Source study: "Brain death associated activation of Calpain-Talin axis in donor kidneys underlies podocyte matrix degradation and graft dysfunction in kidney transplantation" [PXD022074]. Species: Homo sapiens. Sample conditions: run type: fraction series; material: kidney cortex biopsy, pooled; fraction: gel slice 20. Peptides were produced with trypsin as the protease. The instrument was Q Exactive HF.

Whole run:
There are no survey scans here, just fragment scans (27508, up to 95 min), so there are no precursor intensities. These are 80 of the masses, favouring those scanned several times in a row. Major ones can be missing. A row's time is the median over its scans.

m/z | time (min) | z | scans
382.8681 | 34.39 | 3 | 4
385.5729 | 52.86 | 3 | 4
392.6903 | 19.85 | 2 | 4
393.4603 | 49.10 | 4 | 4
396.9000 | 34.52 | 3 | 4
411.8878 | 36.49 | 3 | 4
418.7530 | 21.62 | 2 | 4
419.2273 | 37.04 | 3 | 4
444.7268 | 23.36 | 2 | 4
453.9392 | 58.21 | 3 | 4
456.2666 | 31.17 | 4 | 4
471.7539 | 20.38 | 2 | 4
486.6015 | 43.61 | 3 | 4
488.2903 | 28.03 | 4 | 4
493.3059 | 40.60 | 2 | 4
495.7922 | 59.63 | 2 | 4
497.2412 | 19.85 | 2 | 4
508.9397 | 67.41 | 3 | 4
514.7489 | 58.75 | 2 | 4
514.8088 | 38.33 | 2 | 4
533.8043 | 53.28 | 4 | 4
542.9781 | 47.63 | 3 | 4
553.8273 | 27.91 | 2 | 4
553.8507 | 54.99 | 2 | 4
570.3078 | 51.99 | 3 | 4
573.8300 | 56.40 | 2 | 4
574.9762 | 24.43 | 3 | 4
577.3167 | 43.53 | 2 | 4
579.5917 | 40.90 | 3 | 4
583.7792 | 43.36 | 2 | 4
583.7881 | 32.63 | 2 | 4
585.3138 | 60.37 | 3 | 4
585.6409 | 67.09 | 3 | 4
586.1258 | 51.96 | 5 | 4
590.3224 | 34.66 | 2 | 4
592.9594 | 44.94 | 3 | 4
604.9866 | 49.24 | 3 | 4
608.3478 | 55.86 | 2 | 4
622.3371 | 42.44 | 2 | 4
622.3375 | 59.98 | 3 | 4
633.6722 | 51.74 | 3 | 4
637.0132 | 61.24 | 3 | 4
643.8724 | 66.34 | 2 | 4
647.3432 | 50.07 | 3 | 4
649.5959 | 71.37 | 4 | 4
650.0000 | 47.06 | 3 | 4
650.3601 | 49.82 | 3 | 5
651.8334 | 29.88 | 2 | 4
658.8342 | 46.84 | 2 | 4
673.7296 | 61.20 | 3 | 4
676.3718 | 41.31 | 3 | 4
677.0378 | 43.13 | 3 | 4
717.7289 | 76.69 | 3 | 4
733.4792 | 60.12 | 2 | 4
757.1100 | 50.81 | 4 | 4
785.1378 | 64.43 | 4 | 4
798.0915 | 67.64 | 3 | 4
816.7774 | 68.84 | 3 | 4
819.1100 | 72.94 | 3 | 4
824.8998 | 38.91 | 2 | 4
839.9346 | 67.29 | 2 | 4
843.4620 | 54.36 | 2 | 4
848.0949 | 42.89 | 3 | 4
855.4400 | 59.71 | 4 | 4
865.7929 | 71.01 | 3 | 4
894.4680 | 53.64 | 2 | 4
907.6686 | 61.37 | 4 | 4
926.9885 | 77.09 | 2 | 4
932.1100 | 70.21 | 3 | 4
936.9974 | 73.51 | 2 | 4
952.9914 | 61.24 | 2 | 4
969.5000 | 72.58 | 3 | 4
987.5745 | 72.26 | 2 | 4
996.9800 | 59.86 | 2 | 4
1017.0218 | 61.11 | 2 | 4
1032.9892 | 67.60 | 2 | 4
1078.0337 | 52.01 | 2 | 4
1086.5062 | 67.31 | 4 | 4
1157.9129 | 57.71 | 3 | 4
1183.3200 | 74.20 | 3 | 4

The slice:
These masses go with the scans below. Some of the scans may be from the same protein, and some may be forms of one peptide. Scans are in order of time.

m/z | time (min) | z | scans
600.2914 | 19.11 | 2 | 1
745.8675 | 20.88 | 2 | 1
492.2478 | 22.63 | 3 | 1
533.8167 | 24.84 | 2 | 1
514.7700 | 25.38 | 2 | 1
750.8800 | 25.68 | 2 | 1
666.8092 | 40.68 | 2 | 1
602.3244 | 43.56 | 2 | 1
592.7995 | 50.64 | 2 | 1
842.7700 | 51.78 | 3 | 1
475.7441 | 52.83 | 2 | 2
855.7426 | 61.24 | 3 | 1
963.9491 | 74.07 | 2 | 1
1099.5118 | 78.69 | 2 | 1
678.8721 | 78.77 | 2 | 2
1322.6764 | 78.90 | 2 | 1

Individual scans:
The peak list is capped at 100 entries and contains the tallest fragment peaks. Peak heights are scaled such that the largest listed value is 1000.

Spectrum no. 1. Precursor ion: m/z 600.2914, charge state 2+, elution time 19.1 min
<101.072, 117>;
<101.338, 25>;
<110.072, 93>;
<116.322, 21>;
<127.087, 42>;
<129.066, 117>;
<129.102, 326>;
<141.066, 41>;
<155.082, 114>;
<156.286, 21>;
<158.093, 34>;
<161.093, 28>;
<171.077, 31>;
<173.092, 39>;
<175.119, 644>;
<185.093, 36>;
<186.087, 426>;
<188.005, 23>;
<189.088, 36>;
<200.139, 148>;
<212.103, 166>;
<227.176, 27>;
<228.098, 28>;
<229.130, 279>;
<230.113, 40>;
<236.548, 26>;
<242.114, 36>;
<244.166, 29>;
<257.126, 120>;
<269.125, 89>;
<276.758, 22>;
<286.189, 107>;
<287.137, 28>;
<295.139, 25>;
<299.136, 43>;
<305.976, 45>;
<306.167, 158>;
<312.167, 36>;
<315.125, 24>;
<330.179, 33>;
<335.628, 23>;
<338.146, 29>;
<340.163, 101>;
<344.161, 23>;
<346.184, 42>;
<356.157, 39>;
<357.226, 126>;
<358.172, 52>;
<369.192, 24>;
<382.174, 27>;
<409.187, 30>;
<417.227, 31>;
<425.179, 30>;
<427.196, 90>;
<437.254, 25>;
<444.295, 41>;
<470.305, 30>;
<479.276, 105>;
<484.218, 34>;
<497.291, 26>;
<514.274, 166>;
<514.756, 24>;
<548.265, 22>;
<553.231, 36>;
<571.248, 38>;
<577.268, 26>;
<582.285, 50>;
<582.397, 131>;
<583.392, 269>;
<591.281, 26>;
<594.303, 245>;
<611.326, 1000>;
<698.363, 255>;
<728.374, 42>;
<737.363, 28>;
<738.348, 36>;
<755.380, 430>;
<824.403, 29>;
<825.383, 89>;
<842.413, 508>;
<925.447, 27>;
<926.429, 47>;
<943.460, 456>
Peak annotations: 346.184: y_3 +GRN, 514.274: y_5 +PA, 611.326: y_6 +P, 698.363: y_7 +S, 755.380: y_8 +G, 842.413: y_9 +S, 943.460: y_10 +T, 129.066: b_2 +GA, 186.087: b_3 +G, 257.126: b_4 +A, 358.172: b_5 +T, 594.303: y_6-17, 737.363: y_8-18, 738.348: y_8-17, 369.192: y_8-18^2, 824.403: y_9-18, 825.383: y_9-17, 925.447: y_10-18, 926.429: y_10-17, 340.163: b_5-18, 427.196: b_6-18, 484.218: b_7-18, 571.248: b_8-18, 101.072: a_2, 158.093: a_3, 229.130: a_4, 330.179: a_5, 591.281: precursor-18^2, 155.082: int. AT-18, 161.093: int. TS-28, 171.077: int. TS-18, 173.092: int. AT, 185.093: int. SP, 189.088: int. TS, 212.103: int. GAT-18, 230.113: int. GAT, 242.114: int. GSP, 479.276: int. PPAGR
Putative peptide: GAGATSGSPPAGRN
Assignment confidence: high, 99%
From: Methylated-DNA--protein-cysteine methyltransferase (MGMT, P16455)

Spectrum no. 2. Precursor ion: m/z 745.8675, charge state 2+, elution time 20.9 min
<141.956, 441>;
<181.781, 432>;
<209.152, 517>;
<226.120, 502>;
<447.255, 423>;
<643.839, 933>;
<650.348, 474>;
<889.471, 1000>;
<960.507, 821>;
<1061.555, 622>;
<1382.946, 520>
Peak annotations: 447.255: y_4, 889.471: y_9, 960.507: y_10 +A, 1061.555: y_11 +T, 643.839: y_14^2 +PGA, 226.120: int. PGA
Putative peptide: M(ox)GPGATAGGAEKSNVK
Assignment confidence: fairly high, 90%
From: Ras-related protein Rab-1A (RAB1A, P62820)

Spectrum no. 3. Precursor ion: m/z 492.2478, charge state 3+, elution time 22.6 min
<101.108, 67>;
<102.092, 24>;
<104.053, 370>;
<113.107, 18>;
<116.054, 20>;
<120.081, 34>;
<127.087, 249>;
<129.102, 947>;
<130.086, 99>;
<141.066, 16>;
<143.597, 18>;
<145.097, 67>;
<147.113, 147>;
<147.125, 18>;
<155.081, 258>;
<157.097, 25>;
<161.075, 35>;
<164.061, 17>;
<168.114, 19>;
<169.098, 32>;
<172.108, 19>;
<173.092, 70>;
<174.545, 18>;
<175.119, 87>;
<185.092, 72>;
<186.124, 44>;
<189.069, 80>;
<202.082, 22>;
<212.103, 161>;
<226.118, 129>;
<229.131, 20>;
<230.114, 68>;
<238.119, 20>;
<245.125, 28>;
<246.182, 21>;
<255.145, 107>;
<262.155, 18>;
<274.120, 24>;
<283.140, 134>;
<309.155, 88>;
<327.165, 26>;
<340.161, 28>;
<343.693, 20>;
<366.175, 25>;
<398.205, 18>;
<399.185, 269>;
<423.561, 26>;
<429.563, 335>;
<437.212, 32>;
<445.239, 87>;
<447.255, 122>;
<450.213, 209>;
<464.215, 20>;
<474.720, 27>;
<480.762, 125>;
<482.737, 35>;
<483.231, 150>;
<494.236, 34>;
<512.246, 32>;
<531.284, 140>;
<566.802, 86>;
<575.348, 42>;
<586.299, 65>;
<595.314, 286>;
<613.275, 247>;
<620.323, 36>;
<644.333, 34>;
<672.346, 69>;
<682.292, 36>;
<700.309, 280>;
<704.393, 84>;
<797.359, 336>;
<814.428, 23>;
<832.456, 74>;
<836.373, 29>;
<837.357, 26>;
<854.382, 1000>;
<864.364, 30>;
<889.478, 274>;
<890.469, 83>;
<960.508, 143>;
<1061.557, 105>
Compared with scan 2, the neutral mass is about 16.00 Da lighter. The peaks in common include that scan's y_4, y_9, y_10 and y_11.
Peak annotations: 147.113: y_1 +K, 246.182: y_2 +V, 447.255: y_4 +SN, 575.348: y_5 +K, 704.393: y_6 +E, 832.456: y_8 +GA, 889.478: y_9 +G, 445.239: y_9^2, 960.508: y_10 +A, 480.762: y_10^2, 1061.557: y_11 +T, 531.284: y_11^2, 566.802: y_12^2 +A, 595.314: y_13^2 +G, 429.563: y_14^3 +P, 672.346: y_15^2 +G, 189.069: b_2 +MG, 700.309: b_9, 129.102: y_1-18, 130.086: y_1-17, 343.693: y_6-18^2, 586.299: y_13-18^2, 682.292: b_9-18, 161.075: a_2, 212.103: int. GPG, 226.118: int. PGA, 230.114: int. GAT, 283.140: int. GPGA, 327.165: int. PGAT, 398.205: int. PGATA, 101.108: imm K, 104.053: imm M
Putative peptide: MGPGATAGGAEKSNVK
Assignment confidence: high, 99%
From: Ras-related protein Rab-1A (RAB1A, P62820)

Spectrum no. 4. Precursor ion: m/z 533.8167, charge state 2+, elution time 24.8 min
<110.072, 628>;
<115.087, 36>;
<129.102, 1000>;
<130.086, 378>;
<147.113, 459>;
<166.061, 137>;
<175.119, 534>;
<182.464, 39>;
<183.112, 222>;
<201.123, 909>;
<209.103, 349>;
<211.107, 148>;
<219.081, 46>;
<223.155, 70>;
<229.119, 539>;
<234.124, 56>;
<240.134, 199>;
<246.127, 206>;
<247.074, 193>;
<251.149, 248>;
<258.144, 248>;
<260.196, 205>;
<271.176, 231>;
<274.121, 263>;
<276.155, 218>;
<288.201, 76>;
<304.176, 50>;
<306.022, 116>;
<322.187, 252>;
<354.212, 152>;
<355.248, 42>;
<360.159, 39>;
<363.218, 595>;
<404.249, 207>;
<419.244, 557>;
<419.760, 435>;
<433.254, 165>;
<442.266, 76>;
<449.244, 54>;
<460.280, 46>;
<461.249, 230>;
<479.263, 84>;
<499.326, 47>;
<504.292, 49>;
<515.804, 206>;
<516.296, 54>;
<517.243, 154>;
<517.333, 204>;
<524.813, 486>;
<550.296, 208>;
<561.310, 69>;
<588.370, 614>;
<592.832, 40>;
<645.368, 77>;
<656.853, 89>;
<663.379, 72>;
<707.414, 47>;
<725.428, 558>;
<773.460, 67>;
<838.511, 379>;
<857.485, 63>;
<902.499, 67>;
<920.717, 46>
Peak annotations: 147.113: y_1 +K, 276.155: y_2 +E, 404.249: y_3 +K, 517.333: y_4 +L, 588.370: y_5 +A, 725.428: y_6 +H, 363.218: y_6^2, 838.511: y_7 +L, 419.760: y_7^2, 229.119: b_2 +EV, 479.263: b_4 +LH, 240.134: b_4^2, 550.296: b_5 +A, 663.379: b_6 +L, 129.102: y_1-18, 130.086: y_1-17, 258.144: y_2-18, 499.326: y_4-18, 707.414: y_6-18, 354.212: y_6-18^2, 211.107: b_2-18, 461.249: b_4-18, 645.368: b_6-18, 773.460: b_7-18, 902.499: b_8-18, 201.123: a_2, 524.813: precursor-18^2, 209.103: int. HA, 223.155: int. LH-28, 251.149: int. LH, 322.187: int. LHA, 442.266: int. ALKE, 110.072: imm H
Putative peptide: EVLHALKEK
Assignment confidence: high, 99%
From: m-AAA protease-interacting protein 1, mitochondrial (MAIP1, Q8WWC4)

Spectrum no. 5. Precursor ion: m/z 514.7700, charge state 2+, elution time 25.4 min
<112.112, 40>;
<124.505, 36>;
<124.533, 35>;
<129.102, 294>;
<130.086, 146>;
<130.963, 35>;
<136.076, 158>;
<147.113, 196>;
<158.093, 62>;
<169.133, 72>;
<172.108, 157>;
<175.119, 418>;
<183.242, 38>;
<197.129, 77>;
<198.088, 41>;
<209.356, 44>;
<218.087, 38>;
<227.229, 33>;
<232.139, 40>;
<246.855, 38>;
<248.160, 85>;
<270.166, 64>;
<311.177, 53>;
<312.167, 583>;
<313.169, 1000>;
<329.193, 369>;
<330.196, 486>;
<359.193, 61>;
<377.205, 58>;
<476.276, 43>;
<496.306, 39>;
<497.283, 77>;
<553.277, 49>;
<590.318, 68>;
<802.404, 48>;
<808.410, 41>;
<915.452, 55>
Peak annotations: 147.113: y_1 +K, 248.160: y_2 +T, 377.205: y_3 +E, 476.276: y_4 +V, 590.318: y_5 +N, 197.129: b_2 +(+26)-LG, 311.177: b_3 +N, 553.277: b_5 +QN, 129.102: y_1-18, 130.086: y_1-17, 359.193: y_3-18, 112.112: a_1, 169.133: a_2
Putative peptide: (+26)-LGNQNVETK
Assignment confidence: fairly high, 85%
From: m-AAA protease-interacting protein 1, mitochondrial (MAIP1, Q8WWC4)

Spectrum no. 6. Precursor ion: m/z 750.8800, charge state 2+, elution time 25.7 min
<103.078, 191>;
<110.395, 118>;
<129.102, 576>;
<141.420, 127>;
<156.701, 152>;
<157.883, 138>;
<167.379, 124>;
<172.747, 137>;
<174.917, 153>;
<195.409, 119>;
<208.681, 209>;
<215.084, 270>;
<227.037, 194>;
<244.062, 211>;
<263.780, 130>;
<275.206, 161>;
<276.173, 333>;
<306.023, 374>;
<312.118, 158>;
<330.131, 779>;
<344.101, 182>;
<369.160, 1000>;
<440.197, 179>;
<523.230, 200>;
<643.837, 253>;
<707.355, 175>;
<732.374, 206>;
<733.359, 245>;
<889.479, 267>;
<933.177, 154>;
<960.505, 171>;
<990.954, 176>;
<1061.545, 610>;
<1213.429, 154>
Peak annotations: 889.479: y_9, 960.505: y_10 +A, 1061.545: y_11 +T, 643.837: y_14^2 +PGA, 215.084: b_2 +(+26)-MG, 369.160: b_4 +PG, 440.197: b_5 +A, 129.102: y_1-18, 523.230: b_6-18
Putative peptide: (+26)-MGPGATAGGAEKSNVK
Assignment confidence: low, 40%
From: Ras-related protein Rab-1A (RAB1A, P62820), if the peptide is right

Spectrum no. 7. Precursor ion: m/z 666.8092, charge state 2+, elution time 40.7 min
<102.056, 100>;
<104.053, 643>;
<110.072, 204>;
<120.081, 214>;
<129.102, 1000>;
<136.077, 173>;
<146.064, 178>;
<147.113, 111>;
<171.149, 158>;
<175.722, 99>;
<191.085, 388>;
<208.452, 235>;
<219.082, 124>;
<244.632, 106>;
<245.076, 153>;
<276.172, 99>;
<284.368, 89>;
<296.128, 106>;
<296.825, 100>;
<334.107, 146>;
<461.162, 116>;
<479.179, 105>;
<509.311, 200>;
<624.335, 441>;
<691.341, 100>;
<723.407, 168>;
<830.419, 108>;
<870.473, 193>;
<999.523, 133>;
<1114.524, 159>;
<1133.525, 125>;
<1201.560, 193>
Peak annotations: 147.113: y_1 +K, 509.311: y_4 +SFK, 624.335: y_5 +D, 723.407: y_6 +V, 870.473: y_7 +F, 999.523: y_8 +E, 1114.524: y_9 +D, 1201.560: y_10 +S, 219.082: b_2 +MS, 334.107: b_3 +D, 129.102: y_1-18, 191.085: a_2, 245.076: int. DE, 276.172: int. FK, 479.179: int. SDEF, 102.056: imm E, 104.053: imm M, 120.081: imm F
Putative peptide: MSDEFVDSFKK
Assignment confidence: high, 99%
From: Bcl2-associated agonist of cell death (BAD, Q92934)

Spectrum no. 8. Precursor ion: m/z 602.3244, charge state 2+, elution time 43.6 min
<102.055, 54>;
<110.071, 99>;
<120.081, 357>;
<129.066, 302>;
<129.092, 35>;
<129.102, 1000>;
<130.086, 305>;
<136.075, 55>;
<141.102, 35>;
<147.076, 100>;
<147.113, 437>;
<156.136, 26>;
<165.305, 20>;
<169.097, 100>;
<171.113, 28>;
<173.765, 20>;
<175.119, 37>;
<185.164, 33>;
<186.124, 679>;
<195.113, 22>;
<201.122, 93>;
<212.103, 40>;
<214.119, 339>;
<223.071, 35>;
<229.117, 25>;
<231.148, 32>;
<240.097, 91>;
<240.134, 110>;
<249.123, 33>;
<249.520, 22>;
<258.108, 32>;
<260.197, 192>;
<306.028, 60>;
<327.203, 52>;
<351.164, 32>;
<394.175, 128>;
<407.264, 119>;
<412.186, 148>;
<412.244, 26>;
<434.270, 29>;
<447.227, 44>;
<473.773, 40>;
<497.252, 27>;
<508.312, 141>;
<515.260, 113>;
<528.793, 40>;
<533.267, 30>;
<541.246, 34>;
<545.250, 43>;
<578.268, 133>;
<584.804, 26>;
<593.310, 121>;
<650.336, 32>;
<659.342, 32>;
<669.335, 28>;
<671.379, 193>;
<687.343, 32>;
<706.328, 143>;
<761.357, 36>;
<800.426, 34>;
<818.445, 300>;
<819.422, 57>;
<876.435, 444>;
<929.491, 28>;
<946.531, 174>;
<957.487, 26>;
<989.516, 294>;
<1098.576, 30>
Peak annotations: 147.113: y_1 +K, 260.197: y_2 +L, 407.264: y_3 +F, 508.312: y_4 +T, 671.379: y_5 +Y, 818.445: y_6 +F, 946.531: y_7 +K, 473.773: y_7^2, 258.108: b_2 +EQ, 533.267: b_4 +KF, 129.102: y_1-18, 130.086: y_1-17, 800.426: y_6-18, 528.793: y_8-18^2, 240.097: b_2-18, 515.260: b_4-18, 102.055: a_1, 394.175: int. FYT-18, 412.186: int. FYT, 120.081: imm F, 136.075: imm Y
Putative peptide: EQKFYTFLK
Assignment confidence: high, 99%
From: Glutathione peroxidase 3 (GPX3, P22352)

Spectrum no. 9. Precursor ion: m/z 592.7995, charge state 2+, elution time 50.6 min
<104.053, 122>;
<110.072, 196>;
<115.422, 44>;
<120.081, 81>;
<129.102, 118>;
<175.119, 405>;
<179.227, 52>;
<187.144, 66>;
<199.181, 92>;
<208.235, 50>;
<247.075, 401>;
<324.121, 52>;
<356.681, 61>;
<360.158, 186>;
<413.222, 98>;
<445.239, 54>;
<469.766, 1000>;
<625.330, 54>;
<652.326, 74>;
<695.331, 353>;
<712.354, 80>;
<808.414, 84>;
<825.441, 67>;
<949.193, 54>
Peak annotations: 175.119: y_1 +R, 625.330: y_4 +YMR, 712.354: y_5 +S, 356.681: y_5^2, 825.441: y_6 +L, 413.222: y_6^2, 469.766: y_7^2 +I, 247.075: b_2 +MD, 360.158: b_3 +I, 445.239: y_3-17, 695.331: y_5-17, 808.414: y_6-17, 104.053: imm M
Putative peptide: MDILSYMRR
Assignment confidence: high, 99%
From: Glutathione peroxidase 3 (GPX3, P22352)

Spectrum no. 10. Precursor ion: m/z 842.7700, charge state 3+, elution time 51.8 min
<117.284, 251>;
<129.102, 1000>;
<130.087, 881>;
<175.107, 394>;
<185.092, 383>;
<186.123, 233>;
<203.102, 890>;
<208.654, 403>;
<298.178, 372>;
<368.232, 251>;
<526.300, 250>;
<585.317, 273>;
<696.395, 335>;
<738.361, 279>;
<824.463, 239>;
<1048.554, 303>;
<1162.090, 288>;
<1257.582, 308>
Peak annotations: 526.300: y_4, 696.395: y_6 +GL, 824.463: y_7 +Q, 1257.582: y_11, 1162.090: y_21^2, 203.102: b_2 +TT, 129.102: y_1-18, 130.087: y_1-17, 185.092: b_2-18, 298.178: b_3-18, 175.107: a_2, 186.123: int. GK
Putative peptide: TTLDSPLGKLELSGC(cam)EQGLHEIK picked at isotope +1
Assignment confidence: low, 60%
From: Methylated-DNA--protein-cysteine methyltransferase (MGMT, P16455), if the peptide is right

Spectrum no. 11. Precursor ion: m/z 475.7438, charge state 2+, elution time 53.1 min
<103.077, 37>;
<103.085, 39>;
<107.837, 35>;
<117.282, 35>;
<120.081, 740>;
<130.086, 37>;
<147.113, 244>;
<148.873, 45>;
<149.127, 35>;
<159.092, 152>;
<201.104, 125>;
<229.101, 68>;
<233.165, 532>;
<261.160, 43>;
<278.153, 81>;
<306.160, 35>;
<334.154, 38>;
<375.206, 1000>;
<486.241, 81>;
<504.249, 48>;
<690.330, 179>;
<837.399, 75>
Peak annotations: 147.113: y_1 +K, 278.153: y_2 +M, 375.206: y_3 +P, 504.249: y_4 +E, 690.330: y_5 +W, 837.399: y_6 +F, 261.160: b_2 +LF, 130.086: y_1-17, 486.241: y_4-18, 233.165: a_2, 201.104: int. PM-28, 229.101: int. PM, 306.160: int. FW-28, 334.154: int. FW, 120.081: imm F, 159.092: imm W
Putative peptide: LFWEPMK
Assignment confidence: high, 99%
From: Glutathione peroxidase 3 (GPX3, P22352) (or a close relative)

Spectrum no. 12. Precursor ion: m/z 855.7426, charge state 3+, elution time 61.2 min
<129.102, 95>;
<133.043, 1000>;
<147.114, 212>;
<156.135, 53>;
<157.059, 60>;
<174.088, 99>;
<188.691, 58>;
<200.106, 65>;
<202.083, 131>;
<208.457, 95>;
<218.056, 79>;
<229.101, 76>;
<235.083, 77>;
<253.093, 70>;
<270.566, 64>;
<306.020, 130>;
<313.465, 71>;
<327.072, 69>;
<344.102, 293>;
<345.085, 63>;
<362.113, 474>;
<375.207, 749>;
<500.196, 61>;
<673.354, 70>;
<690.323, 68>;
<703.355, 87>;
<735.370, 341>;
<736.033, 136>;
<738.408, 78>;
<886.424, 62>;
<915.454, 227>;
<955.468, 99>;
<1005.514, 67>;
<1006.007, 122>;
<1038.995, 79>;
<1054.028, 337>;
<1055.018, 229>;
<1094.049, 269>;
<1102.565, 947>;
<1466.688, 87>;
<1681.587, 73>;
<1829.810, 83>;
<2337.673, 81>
Relative to scan 11, the neutral mass is about 1614.73 Da heavier. Recurring here: that scan's y_1, y_3 and y_5.
Peak annotations: 147.114: y_1 +K, 375.207: y_3 +PM, 690.323: y_5 +WE, 1466.688: y_12, 1005.514: y_17^2, 1054.028: y_18^2 +P, 1102.565: y_19^2 +P, 735.370: y_19^3, 202.083: b_2 +NS, 362.113: b_3 +C(cam), 129.102: y_1-18, 1094.049: y_19-17^2, 344.102: b_3-18, 345.085: b_3-17, 174.088: a_2, 229.101: int. PM, 133.043: imm C(cam), 1006.007: y_17^2 M+1
Putative peptide: NSC(cam)PPTSELLGTSDRLFWEPMK
Assignment confidence: fairly high, 90%
From: Glutathione peroxidase 3 (GPX3, P22352)

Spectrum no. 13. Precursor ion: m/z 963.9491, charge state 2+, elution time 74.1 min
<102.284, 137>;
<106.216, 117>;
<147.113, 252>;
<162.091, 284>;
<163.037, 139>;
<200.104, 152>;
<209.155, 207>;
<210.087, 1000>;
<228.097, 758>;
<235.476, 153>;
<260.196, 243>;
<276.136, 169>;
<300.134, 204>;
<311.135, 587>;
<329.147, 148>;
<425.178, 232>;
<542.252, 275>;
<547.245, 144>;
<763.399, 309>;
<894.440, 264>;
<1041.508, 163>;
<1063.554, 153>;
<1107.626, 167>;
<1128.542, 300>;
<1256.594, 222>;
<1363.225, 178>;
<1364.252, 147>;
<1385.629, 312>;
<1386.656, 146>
Peak annotations: 147.113: y_1 +K, 260.196: y_2 +I, 763.399: y_7, 894.440: y_8 +M, 1041.508: y_9 +F, 1128.542: y_10 +S, 1256.594: y_11 +Q, 1385.629: y_12 +E, 228.097: b_2 +(ac)-NA, 329.147: b_3 +T, 542.252: b_5 +NV, 210.087: b_2-18, 311.135: b_3-18, 425.178: b_4-18, 200.104: a_2
Putative peptide: (ac)-NATNVEQSFMTMAAEIK
Assignment confidence: fairly high, 90%
From: Ras-related protein Rab-1A (RAB1A, P62820)

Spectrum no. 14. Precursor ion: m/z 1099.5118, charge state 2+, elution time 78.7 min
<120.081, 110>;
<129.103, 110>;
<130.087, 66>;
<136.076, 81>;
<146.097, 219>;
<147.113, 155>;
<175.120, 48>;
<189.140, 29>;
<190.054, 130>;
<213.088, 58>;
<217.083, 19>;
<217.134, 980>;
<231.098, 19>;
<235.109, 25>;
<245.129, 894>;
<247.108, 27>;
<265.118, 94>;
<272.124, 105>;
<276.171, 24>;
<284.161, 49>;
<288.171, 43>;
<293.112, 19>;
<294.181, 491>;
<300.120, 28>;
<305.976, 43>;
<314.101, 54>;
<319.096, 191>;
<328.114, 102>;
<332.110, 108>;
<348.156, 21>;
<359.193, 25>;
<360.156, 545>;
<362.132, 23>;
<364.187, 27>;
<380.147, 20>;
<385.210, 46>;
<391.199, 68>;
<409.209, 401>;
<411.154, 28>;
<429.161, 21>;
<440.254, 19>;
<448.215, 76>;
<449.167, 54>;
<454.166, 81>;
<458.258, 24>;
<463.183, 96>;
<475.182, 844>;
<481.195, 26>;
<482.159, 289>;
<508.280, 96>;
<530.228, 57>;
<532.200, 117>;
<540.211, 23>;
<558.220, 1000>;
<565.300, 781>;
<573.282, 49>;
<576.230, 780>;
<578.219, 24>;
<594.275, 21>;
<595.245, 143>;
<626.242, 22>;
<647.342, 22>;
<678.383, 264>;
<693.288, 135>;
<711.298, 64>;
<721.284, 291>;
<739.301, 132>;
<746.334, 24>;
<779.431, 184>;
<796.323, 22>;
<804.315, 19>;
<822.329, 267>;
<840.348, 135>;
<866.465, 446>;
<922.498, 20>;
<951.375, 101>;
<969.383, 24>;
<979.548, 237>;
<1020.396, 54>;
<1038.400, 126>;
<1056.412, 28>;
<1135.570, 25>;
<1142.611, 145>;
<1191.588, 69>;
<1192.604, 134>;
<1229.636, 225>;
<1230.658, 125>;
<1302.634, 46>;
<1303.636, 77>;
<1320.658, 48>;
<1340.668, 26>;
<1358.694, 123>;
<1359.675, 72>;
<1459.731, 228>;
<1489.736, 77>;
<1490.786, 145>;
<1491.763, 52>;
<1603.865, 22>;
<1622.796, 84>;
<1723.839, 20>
Peak annotations: 147.113: y_1 +K, 294.181: y_2 +F, 409.209: y_3 +D, 508.280: y_4 +V, 565.300: y_5 +G, 678.383: y_6 +I, 779.431: y_7 +T, 866.465: y_8 +S, 979.548: y_9 +I, 1142.611: y_10 +Y, 1229.636: y_11 +S, 1358.694: y_12 +E, 1459.731: y_13 +T, 1622.796: y_14 +Y, 1723.839: y_15 +T, 245.129: b_2 +(+26)-FA, 360.156: b_3 +D, 475.182: b_4 +D, 576.230: b_5 +T, 739.301: b_6 +Y, 840.348: b_7 +T, 969.383: b_8 +E, 1056.412: b_9 +S, 129.103: y_1-18, 130.087: y_1-17, 276.171: y_2-18, 391.199: y_3-18, 1340.668: y_12-18, 558.220: b_5-18, 721.284: b_6-18, 822.329: b_7-18, 951.375: b_8-18, 1038.400: b_9-18, 146.097: a_1, 217.134: a_2, 711.298: a_6, 213.088: int. TE-18, 217.083: int. DT, 231.098: int. TE, 247.108: int. TY-18, 265.118: int. TY, 272.124: int. GVD, 314.101: int. DDT-18, 332.110: int. DDT, 359.193: int. STIG, 362.132: int. DTY-18, 364.187: int. SYI, 380.147: int. DTY, 385.210: int. IGVD, 481.195: int. DTYT, 120.081: imm F, 136.076: imm Y
Putative peptide: (+26)-FADDTYTESYISTIGVDFK
Assignment confidence: fairly high, 90%
From: Ras-related protein Rab-1A (RAB1A, P62820) (or a close relative)

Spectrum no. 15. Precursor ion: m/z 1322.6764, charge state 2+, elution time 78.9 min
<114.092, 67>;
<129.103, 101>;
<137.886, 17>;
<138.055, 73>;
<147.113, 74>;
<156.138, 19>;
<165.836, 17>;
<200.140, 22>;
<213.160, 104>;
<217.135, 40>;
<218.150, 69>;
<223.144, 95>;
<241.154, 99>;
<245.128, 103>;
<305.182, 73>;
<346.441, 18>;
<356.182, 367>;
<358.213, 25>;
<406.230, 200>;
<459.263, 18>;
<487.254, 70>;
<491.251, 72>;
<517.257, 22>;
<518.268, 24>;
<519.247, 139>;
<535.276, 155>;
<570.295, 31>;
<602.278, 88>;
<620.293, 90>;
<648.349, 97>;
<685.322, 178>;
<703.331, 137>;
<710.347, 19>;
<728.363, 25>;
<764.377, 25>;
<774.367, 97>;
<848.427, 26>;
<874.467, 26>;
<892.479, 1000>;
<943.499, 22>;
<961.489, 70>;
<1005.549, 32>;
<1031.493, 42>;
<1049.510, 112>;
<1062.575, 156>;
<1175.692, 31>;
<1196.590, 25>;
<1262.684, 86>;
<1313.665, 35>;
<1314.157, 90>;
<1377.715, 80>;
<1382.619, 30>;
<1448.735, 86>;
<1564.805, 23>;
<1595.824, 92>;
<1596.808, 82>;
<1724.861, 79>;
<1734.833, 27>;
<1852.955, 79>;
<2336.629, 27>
Peak annotations: 147.113: y_1 +K, 218.150: y_2 +A, 305.182: y_3 +S, 406.230: y_4 +T, 535.276: y_5 +E, 648.349: y_6 +L, 892.479: y_8 +PF, 1005.549: y_9 +I, 1062.575: y_10 +G, 1262.684: y_12 +SL, 1377.715: y_13 +D, 1448.735: y_14 +A, 1595.824: y_15 +F, 1724.861: y_16 +E, 1852.955: y_17 +K, 241.154: b_2 +(ac)-VV, 356.182: b_3 +D, 519.247: b_4 +Y, 620.293: b_5 +T, 1049.510: b_9, 1196.590: b_10 +F, 129.103: y_1-18, 200.140: y_2-18, 517.257: y_5-18, 874.467: y_8-18, 223.144: b_2-18, 602.278: b_5-18, 703.331: b_6-18, 774.367: b_7-18, 1031.493: b_9-18, 1734.833: b_16-18, 114.092: a_1, 213.160: a_2, 491.251: a_4, 1313.665: precursor-18^2, 1314.157: precursor-17^2, 217.135: int. PF-28, 245.128: int. PF, 358.213: int. IPF, 487.254: int. PFLE
Putative peptide: (ac)-VVDYTTAKEFADSLGIPFLETSAK
Assignment confidence: fairly high, 90%
From: Ras-related protein Rab-1A (RAB1A, P62820)

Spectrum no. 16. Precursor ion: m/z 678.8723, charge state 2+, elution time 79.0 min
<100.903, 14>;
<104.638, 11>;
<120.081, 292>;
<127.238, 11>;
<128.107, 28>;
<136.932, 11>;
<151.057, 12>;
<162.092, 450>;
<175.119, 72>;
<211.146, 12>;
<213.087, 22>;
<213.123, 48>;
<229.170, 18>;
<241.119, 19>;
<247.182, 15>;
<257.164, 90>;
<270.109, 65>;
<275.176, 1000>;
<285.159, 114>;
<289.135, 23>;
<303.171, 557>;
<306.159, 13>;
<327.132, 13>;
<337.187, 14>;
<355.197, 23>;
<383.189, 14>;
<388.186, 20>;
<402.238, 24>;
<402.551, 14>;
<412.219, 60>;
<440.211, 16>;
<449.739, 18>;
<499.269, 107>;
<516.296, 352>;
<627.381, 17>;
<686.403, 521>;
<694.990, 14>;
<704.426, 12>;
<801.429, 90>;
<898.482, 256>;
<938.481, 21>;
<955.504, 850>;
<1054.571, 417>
Peak annotations: 175.119: y_1 +R, 306.159: y_2 +M, 516.296: y_4 +PI, 686.403: y_6 +GI, 801.429: y_7 +D, 898.482: y_8 +P, 955.504: y_9 +G, 1054.571: y_10 +V, 303.171: b_2 +(ac)-FL, 402.238: b_3 +V, 289.135: y_2-17, 499.269: y_4-17, 285.159: b_2-18, 162.092: a_1, 275.176: a_2, 211.146: int. IP, 213.087: int. PD, 270.109: int. GPD, 327.132: int. GPDG, 120.081: imm F
Putative peptide: (ac)-FLVGPDGIPIMR
Assignment confidence: medium, 80%
From: Glutathione peroxidase 3 (GPX3, P22352), if the peptide is right

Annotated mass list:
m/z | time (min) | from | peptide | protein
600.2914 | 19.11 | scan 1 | GAGATSGSPPAGRN | MGMT
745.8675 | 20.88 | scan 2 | M(ox)GPGATAGGAEKSNVK | RAB1A
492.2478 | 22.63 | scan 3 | MGPGATAGGAEKSNVK | RAB1A
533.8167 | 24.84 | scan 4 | EVLHALKEK | MAIP1
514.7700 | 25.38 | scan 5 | (+26)-LGNQNVETK | MAIP1
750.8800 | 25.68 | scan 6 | (+26)-MGPGATAGGAEKSNVK (only a guess) | RAB1A, if the peptide is right
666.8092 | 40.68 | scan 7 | MSDEFVDSFKK | BAD
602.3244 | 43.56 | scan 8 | EQKFYTFLK | GPX3
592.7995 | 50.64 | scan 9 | MDILSYMRR | GPX3
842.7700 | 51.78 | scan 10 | TTLDSPLGKLELSGC(cam)EQGLHEIK picked at isotope +1 (uncertain) | MGMT, if the peptide is right
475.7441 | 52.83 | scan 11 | LFWEPMK | GPX3 (or a close relative)
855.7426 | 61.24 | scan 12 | NSC(cam)PPTSELLGTSDRLFWEPMK | GPX3
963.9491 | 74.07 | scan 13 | (ac)-NATNVEQSFMTMAAEIK | RAB1A
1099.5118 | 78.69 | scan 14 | (+26)-FADDTYTESYISTIGVDFK | RAB1A (or a close relative)
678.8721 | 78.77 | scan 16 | (ac)-FLVGPDGIPIMR (uncertain) | GPX3, if the peptide is right
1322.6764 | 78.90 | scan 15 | (ac)-VVDYTTAKEFADSLGIPFLETSAK | RAB1A

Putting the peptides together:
- Scans 2, 3, 13, 14 and 15: 4 peptides of Ras-related protein Rab-1A (RAB1A, P62820). These scans cover residues 31-49, 133-173 and 176-191 of its 205 residues. 1 of the peptides could also come from a close relative. Scan 6 may belong here too.
- Scans 4 and 5: 2 peptides of m-AAA protease-interacting protein 1, mitochondrial (MAIP1, Q8WWC4). These scans cover residues 174-182 and 250-258 of its 291 residues.
- Scans 8, 9, 11 and 12: 4 peptides of Glutathione peroxidase 3 (GPX3, P22352). These scans cover residues 145-175 and 209-217 of its 226 residues. 1 of the peptides could also come from a close relative. Scan 16 may belong here too.